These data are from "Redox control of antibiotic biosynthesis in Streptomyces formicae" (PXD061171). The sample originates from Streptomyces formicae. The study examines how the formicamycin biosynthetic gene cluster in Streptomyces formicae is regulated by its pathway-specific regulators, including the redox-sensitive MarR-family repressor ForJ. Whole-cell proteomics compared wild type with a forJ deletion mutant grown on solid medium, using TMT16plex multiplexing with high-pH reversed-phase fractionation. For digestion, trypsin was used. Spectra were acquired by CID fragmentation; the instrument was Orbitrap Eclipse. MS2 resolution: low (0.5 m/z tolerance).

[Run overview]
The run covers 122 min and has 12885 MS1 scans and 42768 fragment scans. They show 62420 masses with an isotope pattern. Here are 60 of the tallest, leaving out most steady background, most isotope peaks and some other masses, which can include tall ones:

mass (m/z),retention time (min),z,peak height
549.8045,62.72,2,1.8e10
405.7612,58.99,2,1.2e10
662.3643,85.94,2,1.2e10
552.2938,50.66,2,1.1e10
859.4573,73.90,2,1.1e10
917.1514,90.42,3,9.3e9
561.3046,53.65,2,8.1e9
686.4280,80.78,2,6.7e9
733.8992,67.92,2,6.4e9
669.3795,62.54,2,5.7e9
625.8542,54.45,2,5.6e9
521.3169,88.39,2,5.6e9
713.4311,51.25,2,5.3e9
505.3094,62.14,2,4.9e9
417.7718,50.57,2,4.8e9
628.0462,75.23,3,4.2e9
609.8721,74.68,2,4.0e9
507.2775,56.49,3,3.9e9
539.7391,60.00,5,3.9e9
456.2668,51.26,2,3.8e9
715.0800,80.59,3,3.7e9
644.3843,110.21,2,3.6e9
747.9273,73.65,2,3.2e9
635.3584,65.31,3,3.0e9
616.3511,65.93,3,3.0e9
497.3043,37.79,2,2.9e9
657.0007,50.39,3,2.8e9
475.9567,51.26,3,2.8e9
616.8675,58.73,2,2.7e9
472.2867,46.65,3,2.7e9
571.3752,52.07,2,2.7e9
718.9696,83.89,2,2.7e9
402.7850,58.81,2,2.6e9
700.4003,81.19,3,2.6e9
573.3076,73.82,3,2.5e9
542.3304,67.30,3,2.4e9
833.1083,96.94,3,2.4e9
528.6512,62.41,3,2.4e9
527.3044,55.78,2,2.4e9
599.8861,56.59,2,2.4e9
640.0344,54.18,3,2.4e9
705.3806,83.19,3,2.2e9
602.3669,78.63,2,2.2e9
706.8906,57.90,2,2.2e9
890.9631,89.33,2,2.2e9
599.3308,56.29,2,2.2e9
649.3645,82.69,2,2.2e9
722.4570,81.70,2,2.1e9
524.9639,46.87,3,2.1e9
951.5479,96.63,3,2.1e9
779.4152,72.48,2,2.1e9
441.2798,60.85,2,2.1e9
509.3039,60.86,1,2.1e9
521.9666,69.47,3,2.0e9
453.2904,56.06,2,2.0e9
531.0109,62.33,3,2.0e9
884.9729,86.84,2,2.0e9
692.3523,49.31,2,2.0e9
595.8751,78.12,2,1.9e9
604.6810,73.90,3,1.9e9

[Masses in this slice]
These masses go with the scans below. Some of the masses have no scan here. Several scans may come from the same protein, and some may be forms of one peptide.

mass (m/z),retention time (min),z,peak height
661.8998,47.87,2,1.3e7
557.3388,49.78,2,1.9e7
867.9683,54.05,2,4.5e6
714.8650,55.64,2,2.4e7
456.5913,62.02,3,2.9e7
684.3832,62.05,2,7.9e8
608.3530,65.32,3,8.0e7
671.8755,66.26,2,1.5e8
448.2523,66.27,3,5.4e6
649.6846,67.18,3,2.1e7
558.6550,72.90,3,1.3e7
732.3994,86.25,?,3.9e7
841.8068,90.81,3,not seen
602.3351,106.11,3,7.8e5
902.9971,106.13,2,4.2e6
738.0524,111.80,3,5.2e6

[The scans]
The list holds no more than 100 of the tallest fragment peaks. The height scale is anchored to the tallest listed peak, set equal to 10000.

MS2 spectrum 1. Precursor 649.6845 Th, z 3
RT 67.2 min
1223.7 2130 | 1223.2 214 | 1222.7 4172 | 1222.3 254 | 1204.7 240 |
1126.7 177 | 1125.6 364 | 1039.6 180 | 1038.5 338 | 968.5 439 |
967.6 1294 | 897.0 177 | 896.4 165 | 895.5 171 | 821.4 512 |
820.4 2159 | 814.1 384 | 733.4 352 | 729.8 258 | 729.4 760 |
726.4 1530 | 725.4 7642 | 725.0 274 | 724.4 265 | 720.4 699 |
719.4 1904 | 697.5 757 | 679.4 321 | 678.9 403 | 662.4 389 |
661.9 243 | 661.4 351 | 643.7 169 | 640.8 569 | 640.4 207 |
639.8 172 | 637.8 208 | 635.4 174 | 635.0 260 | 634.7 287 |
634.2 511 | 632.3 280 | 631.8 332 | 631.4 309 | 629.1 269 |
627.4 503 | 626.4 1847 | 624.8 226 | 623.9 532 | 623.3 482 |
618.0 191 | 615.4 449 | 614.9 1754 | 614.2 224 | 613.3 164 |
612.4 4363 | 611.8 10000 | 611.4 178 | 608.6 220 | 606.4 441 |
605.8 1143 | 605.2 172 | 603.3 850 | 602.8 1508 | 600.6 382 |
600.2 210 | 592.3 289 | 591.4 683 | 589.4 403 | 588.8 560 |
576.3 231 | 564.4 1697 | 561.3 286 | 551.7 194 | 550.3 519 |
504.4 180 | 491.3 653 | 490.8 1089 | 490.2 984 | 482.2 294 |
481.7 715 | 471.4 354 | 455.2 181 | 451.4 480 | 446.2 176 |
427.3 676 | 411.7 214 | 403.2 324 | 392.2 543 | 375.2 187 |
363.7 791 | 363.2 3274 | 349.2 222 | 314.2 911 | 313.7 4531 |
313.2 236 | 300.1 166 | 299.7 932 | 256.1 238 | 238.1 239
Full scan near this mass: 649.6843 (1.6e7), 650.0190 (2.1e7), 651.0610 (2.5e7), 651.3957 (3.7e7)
Top hit: [TMTpro]-SPHVPSAFTGATPAFR
Match confidence: 99%
From: UDP-glucose 4-epimerase (KY5_0698, A0A291Q2K6)
Marked peaks:
y12 2+: 611.8
b4: 725.4
b3 2+: 313.7
y12: 1222.7
b4 2+: 363.2
y8: 820.4
y7: 719.4
b3: 626.4
b9 2+: 614.9
b8 2+: 564.4
b4 iso1: 726.4
y12-H2O 2+: 602.8
y9: 967.6
b9-H2O 2+: 605.8
b7 2+: 490.8
y4: 490.2
b12 2+: 729.4
y5: 591.4
b1: 392.2
y8 iso1: 821.4
b3 iso1: 627.4
y9 iso1: 968.5
b11 2+: 678.9
y6: 662.4
y11: 1125.6
y13 2+: 661.4
y10: 1038.5
y5 iso1: 592.3
y10 iso1: 1039.6
y11 iso1: 1126.7

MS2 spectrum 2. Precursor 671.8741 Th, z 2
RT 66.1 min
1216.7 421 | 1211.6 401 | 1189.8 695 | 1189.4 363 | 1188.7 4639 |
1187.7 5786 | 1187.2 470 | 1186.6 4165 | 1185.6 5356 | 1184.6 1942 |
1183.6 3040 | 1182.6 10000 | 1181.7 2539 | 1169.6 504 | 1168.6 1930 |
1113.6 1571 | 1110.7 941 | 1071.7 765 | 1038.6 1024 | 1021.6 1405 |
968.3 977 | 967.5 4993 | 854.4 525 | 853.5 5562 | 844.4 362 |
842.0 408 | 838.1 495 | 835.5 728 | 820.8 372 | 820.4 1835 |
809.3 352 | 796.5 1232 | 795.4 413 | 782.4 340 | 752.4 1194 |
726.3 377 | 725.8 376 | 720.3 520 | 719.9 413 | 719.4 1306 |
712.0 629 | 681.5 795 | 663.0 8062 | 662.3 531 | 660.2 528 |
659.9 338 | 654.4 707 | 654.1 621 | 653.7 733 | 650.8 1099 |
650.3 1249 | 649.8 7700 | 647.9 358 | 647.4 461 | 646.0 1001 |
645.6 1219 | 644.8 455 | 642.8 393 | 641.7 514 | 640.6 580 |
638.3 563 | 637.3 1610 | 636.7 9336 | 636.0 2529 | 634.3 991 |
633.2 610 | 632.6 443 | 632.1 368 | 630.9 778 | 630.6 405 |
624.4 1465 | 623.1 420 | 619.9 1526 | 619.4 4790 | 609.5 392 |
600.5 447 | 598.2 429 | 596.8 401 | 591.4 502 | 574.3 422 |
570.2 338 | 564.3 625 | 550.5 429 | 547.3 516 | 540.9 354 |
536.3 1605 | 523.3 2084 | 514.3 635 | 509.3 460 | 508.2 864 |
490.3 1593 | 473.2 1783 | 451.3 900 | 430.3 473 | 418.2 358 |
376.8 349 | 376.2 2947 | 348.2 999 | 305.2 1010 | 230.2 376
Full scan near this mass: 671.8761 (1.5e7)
Relative to scan 1, this peptide measures about 604.30 Da lighter. The peaks in common include that scan's y4, y5, y6, y7, y8 and y9.
Top hit: [TMTpro]-AFTGATPAFR
Match confidence: 99%
From: UDP-glucose 4-epimerase (KY5_0698, A0A291Q2K6)
Marked peaks:
precursor-H2O 2+: 663.0
b6: 853.5
y9: 967.5
b1: 376.2
b2: 523.3
b9: 1168.6
y8: 820.4
y4-NH3: 473.2
y4: 490.3
b3: 624.4
b8: 1021.6
y7: 719.4
b5: 752.4
y2-NH3: 305.2
a1: 348.2
y9 iso1: 968.3
b4: 681.5
b6-H2O: 835.5
y6: 662.3
b6 iso1: 854.4
b9 iso1: 1169.6
y5: 591.4
y5-NH3: 574.3

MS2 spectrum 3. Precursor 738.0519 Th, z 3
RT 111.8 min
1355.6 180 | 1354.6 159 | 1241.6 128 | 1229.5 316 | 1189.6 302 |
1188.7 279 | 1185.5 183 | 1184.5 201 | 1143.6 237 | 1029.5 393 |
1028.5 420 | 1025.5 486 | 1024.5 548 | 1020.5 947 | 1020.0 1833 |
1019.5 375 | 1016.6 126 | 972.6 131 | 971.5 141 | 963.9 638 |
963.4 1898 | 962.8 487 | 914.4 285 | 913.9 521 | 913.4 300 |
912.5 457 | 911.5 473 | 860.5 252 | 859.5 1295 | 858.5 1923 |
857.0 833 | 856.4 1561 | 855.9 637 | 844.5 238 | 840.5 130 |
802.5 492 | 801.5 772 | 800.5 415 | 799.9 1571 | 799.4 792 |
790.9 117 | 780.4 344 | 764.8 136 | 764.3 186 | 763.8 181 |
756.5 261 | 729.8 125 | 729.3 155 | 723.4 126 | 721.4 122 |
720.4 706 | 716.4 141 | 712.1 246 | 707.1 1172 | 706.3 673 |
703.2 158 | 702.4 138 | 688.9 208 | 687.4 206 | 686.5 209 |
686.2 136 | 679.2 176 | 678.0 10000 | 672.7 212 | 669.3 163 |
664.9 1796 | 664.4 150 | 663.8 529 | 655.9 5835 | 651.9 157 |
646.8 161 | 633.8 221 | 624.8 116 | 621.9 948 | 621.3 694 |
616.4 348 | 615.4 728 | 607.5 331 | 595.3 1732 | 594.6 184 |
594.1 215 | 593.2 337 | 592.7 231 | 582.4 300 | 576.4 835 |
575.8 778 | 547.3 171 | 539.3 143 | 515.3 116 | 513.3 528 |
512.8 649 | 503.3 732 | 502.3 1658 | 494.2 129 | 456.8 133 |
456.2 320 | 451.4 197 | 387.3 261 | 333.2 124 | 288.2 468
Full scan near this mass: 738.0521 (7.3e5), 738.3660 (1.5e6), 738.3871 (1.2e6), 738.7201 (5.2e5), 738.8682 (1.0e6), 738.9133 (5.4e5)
Top hit: [TMTpro]-AAFEGMLC[Carbamidomethyl]GLGDALDVLR
Match confidence: 90%
From: Xylulose kinase (KY5_2521, A0A291Q752)
Marked peaks:
b10 2+: 678.0
y8: 858.5
b16 2+: 963.4
b17 2+: 1020.0
y11 2+: 595.3
y4: 502.3
b14 2+: 856.4
y8 iso1: 859.5
b3-H2O: 576.4
b13 2+: 799.4
y7: 801.5
y4 iso1: 503.3
y5: 615.4
b9 2+: 621.3
b7: 1024.5
y7 iso1: 802.5
b6: 911.5
y2: 288.2
y10: 1028.5
y5 iso1: 616.4
b5: 780.4
y11: 1188.7
y3: 387.3
y6: 686.5
b8: 1184.5
b8 iso1: 1185.5

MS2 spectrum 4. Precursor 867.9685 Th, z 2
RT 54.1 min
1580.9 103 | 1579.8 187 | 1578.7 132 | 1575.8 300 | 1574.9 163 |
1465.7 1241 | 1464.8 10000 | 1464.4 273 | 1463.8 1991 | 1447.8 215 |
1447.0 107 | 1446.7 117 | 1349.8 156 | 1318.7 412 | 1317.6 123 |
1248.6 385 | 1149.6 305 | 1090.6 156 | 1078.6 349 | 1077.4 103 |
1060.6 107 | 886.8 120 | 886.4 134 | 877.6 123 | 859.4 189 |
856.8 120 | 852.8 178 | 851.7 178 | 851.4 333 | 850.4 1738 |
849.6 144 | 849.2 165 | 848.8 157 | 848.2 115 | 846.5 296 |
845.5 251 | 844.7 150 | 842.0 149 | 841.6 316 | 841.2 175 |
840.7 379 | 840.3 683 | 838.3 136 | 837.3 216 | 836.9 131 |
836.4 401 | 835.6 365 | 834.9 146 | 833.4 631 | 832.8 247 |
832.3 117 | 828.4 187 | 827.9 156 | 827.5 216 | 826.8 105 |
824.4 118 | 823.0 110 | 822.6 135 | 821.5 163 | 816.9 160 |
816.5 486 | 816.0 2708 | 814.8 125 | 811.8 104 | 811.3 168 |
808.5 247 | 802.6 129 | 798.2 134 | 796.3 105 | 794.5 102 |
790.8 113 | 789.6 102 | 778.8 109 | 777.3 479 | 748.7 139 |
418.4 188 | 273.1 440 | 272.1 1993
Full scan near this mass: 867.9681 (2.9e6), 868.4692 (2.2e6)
Top hit: [TMTpro]-LGGNSSGTVAVTDPR
Match confidence: 35%
Also possible: anything else (confidence 65%)
From: UDP-glucose 4-epimerase (KY5_0698, A0A291Q2K6), if the peptide is right
Marked peaks:
y2: 272.1
b13: 1463.8
y8-H2O: 840.3

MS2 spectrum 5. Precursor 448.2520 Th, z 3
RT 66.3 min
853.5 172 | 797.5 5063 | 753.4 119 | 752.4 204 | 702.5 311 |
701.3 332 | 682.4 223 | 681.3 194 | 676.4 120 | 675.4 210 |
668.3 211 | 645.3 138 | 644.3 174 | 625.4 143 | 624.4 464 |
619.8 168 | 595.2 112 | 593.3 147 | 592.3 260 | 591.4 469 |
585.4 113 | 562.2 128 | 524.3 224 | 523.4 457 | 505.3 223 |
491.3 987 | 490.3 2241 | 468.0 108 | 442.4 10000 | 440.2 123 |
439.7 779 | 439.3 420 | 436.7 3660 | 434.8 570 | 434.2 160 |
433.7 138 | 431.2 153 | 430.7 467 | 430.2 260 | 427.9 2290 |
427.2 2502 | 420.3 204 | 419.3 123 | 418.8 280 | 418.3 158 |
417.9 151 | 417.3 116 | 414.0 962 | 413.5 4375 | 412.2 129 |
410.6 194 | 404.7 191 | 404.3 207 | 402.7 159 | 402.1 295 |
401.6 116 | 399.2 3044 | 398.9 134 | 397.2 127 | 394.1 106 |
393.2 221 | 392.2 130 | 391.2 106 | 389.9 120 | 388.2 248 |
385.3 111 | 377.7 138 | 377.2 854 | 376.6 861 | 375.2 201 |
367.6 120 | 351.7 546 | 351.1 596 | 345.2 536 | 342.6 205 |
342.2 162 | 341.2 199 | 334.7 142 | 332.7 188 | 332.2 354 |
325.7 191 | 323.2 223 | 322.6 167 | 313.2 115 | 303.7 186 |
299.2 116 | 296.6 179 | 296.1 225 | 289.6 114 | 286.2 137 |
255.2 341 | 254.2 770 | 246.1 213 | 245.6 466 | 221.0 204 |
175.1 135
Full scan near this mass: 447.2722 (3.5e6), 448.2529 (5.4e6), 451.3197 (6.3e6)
Same neutral mass as scan 2, at another charge and at about the same time. The peaks in common include scan 2's b2, b3, b5, y4 and y5.
Top hit: [TMTpro]-AFTGATPAFR
Match confidence: 99%
From: UDP-glucose 4-epimerase (KY5_0698, A0A291Q2K6)
Marked peaks:
precursor-H2O 3+: 442.4
b6 2+: 427.2
y4: 490.3
y4 iso1: 491.3
b5 2+: 376.6
y5: 591.4
b3: 624.4
b2: 523.4
b5: 752.4
b3 iso1: 625.4
b5 iso1: 753.4

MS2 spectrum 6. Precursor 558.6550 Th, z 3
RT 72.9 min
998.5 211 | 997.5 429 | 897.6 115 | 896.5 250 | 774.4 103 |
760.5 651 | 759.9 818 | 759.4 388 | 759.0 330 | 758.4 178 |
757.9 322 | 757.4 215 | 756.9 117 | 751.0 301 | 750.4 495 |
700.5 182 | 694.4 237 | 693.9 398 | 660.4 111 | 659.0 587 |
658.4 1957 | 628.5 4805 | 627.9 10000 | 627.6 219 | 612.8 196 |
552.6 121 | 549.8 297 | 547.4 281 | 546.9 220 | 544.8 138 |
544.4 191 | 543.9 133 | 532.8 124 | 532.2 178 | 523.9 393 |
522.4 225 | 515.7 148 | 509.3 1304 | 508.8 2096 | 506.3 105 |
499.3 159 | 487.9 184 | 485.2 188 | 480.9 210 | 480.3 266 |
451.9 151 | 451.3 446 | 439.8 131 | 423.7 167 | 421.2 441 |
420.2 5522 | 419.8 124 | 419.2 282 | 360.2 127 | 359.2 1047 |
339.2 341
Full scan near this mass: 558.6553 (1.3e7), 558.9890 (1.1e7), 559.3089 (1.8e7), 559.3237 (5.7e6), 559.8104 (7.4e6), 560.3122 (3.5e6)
Top hit: [TMTpro]-DTRPAELLDAIR
Match confidence: 99%
From: DNA-binding response regulator, LuxR family (KY5_2639c, A0A291Q842)
Marked peaks:
y11 2+: 627.9
b1: 420.2
b9 2+: 658.4
y3: 359.2
b11 2+: 750.4
b1 iso1: 421.2
y9: 997.5
b10 2+: 693.9
b3 2+: 339.2
b4-NH3: 757.4
y9 iso1: 998.5
y3 iso1: 360.2

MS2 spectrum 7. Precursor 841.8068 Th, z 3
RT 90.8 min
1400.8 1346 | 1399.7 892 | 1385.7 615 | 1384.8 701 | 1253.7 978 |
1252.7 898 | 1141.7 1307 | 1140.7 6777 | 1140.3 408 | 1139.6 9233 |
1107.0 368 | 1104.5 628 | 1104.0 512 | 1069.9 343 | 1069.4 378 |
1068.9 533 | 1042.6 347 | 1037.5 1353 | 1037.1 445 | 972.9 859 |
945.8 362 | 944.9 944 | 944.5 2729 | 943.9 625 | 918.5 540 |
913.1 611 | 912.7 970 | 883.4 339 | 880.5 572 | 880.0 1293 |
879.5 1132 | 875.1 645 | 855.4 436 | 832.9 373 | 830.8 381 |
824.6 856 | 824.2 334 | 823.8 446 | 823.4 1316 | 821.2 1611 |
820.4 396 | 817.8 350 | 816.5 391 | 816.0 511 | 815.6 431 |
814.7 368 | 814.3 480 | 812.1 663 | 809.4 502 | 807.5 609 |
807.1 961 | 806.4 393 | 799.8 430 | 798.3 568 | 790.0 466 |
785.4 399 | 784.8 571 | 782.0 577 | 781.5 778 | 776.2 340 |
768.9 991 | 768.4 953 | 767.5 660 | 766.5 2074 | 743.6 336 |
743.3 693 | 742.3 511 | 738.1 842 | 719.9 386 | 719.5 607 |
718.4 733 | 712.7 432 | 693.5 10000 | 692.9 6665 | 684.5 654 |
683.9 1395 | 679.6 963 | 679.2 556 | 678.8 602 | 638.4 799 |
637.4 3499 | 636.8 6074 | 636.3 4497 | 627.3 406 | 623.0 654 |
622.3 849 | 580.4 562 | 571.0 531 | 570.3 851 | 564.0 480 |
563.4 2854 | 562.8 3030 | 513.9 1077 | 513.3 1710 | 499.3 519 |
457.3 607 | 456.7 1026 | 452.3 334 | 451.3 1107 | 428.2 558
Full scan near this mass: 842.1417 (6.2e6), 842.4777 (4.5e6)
Top hit: [TMTpro]-STPGAHGLVFLPYLEGEK[TMTpro]
Match confidence: 99%
From: Xylulose kinase (KY5_2521, A0A291Q752)
Marked peaks:
y7: 1139.6
b11 2+: 692.9
b10 2+: 636.8
y3: 637.4
b9 2+: 562.8
b15 2+: 944.5
y4: 766.5
b8 2+: 513.3
b11-H2O 2+: 683.9
b17 2+: 1037.5
b13 2+: 823.4
b14 2+: 880.0
y5: 879.5
y1: 451.3
b7 2+: 456.7
b10-H2O: 1253.7
y8: 1252.7
y9: 1399.7
b16 2+: 972.9
y7 2+: 570.3
y3 iso1: 638.4
b5: 718.4
b11: 1384.8
y4 iso1: 767.5
b11 iso1: 1385.7
y2: 580.4
y6: 1042.6
y1 iso1: 452.3

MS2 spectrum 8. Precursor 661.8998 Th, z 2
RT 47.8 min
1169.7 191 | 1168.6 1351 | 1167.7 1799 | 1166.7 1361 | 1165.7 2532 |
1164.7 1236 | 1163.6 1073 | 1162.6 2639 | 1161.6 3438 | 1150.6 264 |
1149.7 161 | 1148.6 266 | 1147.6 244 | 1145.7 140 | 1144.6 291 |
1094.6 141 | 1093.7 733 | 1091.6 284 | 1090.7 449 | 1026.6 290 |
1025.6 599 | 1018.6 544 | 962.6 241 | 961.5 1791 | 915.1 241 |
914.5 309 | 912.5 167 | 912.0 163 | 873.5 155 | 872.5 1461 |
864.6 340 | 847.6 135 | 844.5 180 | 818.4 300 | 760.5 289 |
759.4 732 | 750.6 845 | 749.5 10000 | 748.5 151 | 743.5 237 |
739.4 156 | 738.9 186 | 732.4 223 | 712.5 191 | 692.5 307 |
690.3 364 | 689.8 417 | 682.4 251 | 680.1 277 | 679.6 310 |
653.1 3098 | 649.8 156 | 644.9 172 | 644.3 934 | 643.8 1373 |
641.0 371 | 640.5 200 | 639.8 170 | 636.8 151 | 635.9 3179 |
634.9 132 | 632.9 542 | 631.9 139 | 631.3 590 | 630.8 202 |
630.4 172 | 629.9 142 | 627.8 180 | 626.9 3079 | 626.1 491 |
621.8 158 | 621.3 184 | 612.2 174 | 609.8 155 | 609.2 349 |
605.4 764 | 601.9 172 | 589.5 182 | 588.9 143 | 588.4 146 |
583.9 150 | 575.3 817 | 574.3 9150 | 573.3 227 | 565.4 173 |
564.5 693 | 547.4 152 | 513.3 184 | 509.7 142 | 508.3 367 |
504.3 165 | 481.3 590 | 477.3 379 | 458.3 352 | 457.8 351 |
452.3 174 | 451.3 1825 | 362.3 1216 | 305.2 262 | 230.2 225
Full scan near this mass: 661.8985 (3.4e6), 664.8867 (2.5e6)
Top hit: [TMTpro]-GPDGQLK[TMTpro]
Match confidence: 99%
From: DNA topoisomerase 1 (topA, A0ABY3WE57)
Marked peaks:
y4: 749.5
b3: 574.3
precursor-H2O 2+: 653.1
y1: 451.3
y6: 961.5
b6: 872.5
b1: 362.3
y4 iso1: 750.6
b3 iso1: 575.3
b5: 759.4
y2: 564.5
b4: 631.3
y6 2+: 481.3
y5: 864.6
y3: 692.5
b5 iso1: 760.5
y6 iso1: 962.6
y1 iso1: 452.3
y2 iso1: 565.4
b6 iso1: 873.5

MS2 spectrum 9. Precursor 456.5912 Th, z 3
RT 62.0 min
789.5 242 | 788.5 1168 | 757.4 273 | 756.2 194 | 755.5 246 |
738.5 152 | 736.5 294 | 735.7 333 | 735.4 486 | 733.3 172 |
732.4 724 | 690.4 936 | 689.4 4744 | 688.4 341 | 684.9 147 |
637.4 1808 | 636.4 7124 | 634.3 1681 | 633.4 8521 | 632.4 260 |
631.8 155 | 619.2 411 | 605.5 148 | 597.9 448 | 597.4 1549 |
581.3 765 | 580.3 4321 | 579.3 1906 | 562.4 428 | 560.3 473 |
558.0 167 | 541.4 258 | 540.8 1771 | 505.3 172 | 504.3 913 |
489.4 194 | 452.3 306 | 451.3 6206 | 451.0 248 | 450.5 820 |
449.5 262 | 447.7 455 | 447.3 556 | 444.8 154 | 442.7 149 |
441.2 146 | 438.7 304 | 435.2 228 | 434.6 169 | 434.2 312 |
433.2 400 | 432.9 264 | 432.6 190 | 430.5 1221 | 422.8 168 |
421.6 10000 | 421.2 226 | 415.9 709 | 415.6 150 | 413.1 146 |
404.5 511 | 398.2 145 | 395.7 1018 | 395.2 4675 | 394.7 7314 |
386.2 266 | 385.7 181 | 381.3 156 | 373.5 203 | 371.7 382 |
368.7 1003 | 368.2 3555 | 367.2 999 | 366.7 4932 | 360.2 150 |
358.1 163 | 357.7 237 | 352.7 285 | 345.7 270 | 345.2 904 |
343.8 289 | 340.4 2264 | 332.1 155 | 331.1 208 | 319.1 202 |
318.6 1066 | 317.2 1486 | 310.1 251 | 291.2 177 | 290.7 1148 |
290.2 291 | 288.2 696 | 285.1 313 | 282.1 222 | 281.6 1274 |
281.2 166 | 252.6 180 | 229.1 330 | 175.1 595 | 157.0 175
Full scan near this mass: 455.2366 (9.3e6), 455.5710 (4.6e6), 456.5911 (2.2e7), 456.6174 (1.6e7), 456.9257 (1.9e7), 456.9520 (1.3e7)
Top hit: [TMTpro]-AGAEVGQYLR
Match confidence: 99%
From: UDP-glucose 4-epimerase (KY5_0698, A0A291Q2K6)
Marked peaks:
b4: 633.4
y5: 636.4
y3: 451.3
b5 2+: 366.7
b6 2+: 395.2
y6 2+: 368.2
y4: 579.3
y5 iso1: 637.4
b8 2+: 540.8
b4 iso1: 634.3
b9 2+: 597.4
b4 2+: 317.2
y5 2+: 318.6
b3: 504.3
b5: 732.4
y2: 288.2
y1: 175.1
y6: 735.4
y3 iso1: 452.3
y7 2+: 432.9
b3 iso1: 505.3
b5 iso1: 733.3

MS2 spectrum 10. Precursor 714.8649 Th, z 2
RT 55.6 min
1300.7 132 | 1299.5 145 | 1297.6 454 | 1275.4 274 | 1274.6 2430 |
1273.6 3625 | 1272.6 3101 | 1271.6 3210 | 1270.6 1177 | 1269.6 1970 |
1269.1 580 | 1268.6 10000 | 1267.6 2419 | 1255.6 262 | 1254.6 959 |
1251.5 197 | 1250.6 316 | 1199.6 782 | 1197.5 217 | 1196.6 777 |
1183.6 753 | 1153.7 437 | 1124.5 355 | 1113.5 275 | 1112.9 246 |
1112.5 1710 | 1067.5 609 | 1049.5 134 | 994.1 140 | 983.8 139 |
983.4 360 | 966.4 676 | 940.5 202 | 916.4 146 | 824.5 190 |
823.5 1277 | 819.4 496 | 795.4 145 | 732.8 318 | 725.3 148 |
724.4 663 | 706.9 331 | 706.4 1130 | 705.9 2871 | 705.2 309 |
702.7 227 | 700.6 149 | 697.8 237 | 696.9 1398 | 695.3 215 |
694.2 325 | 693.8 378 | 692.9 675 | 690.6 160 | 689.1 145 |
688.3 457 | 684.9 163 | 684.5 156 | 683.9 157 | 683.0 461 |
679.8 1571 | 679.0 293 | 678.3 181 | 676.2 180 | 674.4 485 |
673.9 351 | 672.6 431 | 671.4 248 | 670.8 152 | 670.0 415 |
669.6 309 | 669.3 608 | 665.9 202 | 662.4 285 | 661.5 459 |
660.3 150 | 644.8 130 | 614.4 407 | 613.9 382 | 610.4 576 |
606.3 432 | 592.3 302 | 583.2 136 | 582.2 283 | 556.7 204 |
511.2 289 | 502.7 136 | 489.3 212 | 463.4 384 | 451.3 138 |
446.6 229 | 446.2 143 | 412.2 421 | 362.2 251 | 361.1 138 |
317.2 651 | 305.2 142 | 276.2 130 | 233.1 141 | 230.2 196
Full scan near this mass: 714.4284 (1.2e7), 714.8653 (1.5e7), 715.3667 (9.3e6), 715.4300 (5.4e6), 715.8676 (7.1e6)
Top hit: [TMTpro]-GTFNVC[Carbamidomethyl]EAAR
Match confidence: 99%
From: UDP-glucose 4-epimerase (KY5_0698, A0A291Q2K6)
Marked peaks:
precursor-H2O 2+: 705.9
b7: 1112.5
b5: 823.5
b9: 1254.6
b8: 1183.6
b4: 724.4
y3: 317.2
y9: 1067.5
b3: 610.4
y7: 819.4
y6-NH3: 688.3
y5: 606.3
b2: 463.4
b3-H2O: 592.3
b9 iso1: 1255.6
b1: 362.2
b5 iso1: 824.5
b4 iso1: 725.3
y6-NH3 iso1: 689.1

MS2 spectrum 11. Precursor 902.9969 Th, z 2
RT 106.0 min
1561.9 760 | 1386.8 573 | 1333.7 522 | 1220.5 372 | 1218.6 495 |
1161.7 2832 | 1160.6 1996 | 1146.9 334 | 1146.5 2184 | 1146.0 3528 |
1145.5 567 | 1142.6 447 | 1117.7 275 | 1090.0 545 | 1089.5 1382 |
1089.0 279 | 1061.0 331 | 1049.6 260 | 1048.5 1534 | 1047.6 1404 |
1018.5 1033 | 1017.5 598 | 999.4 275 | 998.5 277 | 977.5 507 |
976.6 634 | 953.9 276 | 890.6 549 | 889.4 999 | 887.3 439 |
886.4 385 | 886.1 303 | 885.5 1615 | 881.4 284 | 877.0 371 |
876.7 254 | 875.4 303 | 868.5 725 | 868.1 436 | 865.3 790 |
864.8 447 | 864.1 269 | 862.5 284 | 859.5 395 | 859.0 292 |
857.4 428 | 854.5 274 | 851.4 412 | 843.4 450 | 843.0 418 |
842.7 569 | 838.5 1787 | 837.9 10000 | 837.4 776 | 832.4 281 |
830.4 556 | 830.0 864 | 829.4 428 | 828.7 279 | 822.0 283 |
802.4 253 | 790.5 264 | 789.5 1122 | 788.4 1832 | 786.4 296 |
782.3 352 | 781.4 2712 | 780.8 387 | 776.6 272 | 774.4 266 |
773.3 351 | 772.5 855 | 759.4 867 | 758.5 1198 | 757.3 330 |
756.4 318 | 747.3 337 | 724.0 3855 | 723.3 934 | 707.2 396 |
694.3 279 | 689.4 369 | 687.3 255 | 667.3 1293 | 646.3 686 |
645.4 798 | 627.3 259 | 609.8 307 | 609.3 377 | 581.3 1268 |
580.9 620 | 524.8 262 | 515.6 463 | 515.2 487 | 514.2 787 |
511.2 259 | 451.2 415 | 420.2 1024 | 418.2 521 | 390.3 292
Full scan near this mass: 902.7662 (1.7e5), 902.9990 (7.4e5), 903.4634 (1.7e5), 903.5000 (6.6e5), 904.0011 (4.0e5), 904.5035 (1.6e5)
Top hit: [TMTpro]-DPATVTSALGDLDLL
Match confidence: 90%
From: UDP-glucose 4-epimerase (KY5_0698, A0A291Q2K6)
Marked peaks:
b9: 1160.6
b5: 788.4
b8: 1047.6
y7: 758.5
b5 iso1: 789.5
b1: 420.2
b6: 889.4
y6: 645.4
b7: 976.6
y10: 1017.5
b6 iso1: 890.6
b9-H2O: 1142.6
y8: 829.4
b4: 689.4

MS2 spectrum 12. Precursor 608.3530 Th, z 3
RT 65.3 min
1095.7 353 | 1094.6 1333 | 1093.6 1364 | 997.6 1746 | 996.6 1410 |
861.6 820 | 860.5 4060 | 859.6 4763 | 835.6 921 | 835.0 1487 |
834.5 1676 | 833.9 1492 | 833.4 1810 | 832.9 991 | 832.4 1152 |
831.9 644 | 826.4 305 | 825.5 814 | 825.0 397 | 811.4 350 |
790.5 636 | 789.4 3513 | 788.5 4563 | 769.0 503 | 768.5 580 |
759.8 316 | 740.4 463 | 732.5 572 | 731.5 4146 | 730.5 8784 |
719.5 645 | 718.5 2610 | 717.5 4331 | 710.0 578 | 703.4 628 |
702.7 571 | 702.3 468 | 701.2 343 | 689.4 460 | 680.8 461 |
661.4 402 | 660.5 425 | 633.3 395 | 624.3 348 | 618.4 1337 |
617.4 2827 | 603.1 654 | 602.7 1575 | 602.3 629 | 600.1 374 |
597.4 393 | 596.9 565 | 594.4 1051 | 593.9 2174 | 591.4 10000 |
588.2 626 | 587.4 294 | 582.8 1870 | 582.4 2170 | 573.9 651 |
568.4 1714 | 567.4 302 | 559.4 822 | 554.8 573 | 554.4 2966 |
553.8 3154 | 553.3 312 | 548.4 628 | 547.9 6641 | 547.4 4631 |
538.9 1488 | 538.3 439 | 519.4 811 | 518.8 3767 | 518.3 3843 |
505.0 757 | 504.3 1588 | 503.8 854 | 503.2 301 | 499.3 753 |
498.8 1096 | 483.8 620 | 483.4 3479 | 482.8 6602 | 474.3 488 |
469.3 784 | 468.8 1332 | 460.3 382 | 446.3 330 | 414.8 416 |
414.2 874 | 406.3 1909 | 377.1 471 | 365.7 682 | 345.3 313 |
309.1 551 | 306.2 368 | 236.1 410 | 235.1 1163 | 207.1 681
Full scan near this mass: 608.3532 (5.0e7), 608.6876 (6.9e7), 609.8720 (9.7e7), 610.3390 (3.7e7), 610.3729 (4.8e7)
Top hit: [TMTpro]-TPNLPHAAGTLTGLR
Match confidence: 99%
From: Xylulose kinase (KY5_2521, A0A291Q752)
Marked peaks:
b4: 730.5
b6 2+: 482.8
y9: 859.6
y11 2+: 547.4
y8: 788.5
y7: 717.5
b4 iso1: 731.5
b7 2+: 518.3
b8 2+: 553.8
b3: 617.4
y7 iso1: 718.5
b9 2+: 582.4
b1: 406.3
precursor-H2O 3+: 602.7
y10: 996.6
y11: 1093.6
b3 iso1: 618.4
y10 2+: 498.8
y5: 559.4
b13 2+: 768.5
y6: 660.5
y4: 446.3
y3: 345.3

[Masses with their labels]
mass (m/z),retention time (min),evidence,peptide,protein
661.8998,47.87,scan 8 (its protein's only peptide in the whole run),[TMTpro]-GPDGQLK[TMTpro],topA (rests on one peptide)
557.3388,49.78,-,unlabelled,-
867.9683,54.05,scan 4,[TMTpro]-LGGNSSGTVAVTDPR (only a guess),"UDP-glucose 4-epimerase (A0A291Q2K6), if the peptide is right"
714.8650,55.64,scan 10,[TMTpro]-GTFNVC[Carbamidomethyl]EAAR,UDP-glucose 4-epimerase (A0A291Q2K6)
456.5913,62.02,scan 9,[TMTpro]-AGAEVGQYLR,UDP-glucose 4-epimerase (A0A291Q2K6)
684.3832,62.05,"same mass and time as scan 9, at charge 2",[TMTpro]-AGAEVGQYLR,UDP-glucose 4-epimerase (A0A291Q2K6)
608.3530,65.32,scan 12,[TMTpro]-TPNLPHAAGTLTGLR,Xylulose kinase (A0A291Q752)
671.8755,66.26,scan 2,[TMTpro]-AFTGATPAFR,UDP-glucose 4-epimerase (A0A291Q2K6)
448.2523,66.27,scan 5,[TMTpro]-AFTGATPAFR,UDP-glucose 4-epimerase (A0A291Q2K6)
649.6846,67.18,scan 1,[TMTpro]-SPHVPSAFTGATPAFR,UDP-glucose 4-epimerase (A0A291Q2K6)
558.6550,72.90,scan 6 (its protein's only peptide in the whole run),[TMTpro]-DTRPAELLDAIR,"DNA-binding response regulator, LuxR family (A0A291Q842) (rests on one peptide)"
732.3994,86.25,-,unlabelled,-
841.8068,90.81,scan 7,[TMTpro]-STPGAHGLVFLPYLEGEK[TMTpro],Xylulose kinase (A0A291Q752)
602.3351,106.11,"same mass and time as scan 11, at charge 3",[TMTpro]-DPATVTSALGDLDLL,UDP-glucose 4-epimerase (A0A291Q2K6)
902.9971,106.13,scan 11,[TMTpro]-DPATVTSALGDLDLL,UDP-glucose 4-epimerase (A0A291Q2K6)
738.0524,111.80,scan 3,[TMTpro]-AAFEGMLC[Carbamidomethyl]GLGDALDVLR,Xylulose kinase (A0A291Q752)

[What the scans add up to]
- Scans 1, 2, 5, 9, 10 and 11: 5 peptides of UDP-glucose 4-epimerase (KY5_0698, A0A291Q2K6). These scans cover residues 5-20, 72-86, 112-121 and 197-206 of its 340 residues. Scan 4 may belong here too.
- Scans 3, 7 and 12: 3 peptides of Xylulose kinase (KY5_2521, A0A291Q752). These scans cover residues 316-348 and 360-377 of its 479 residues.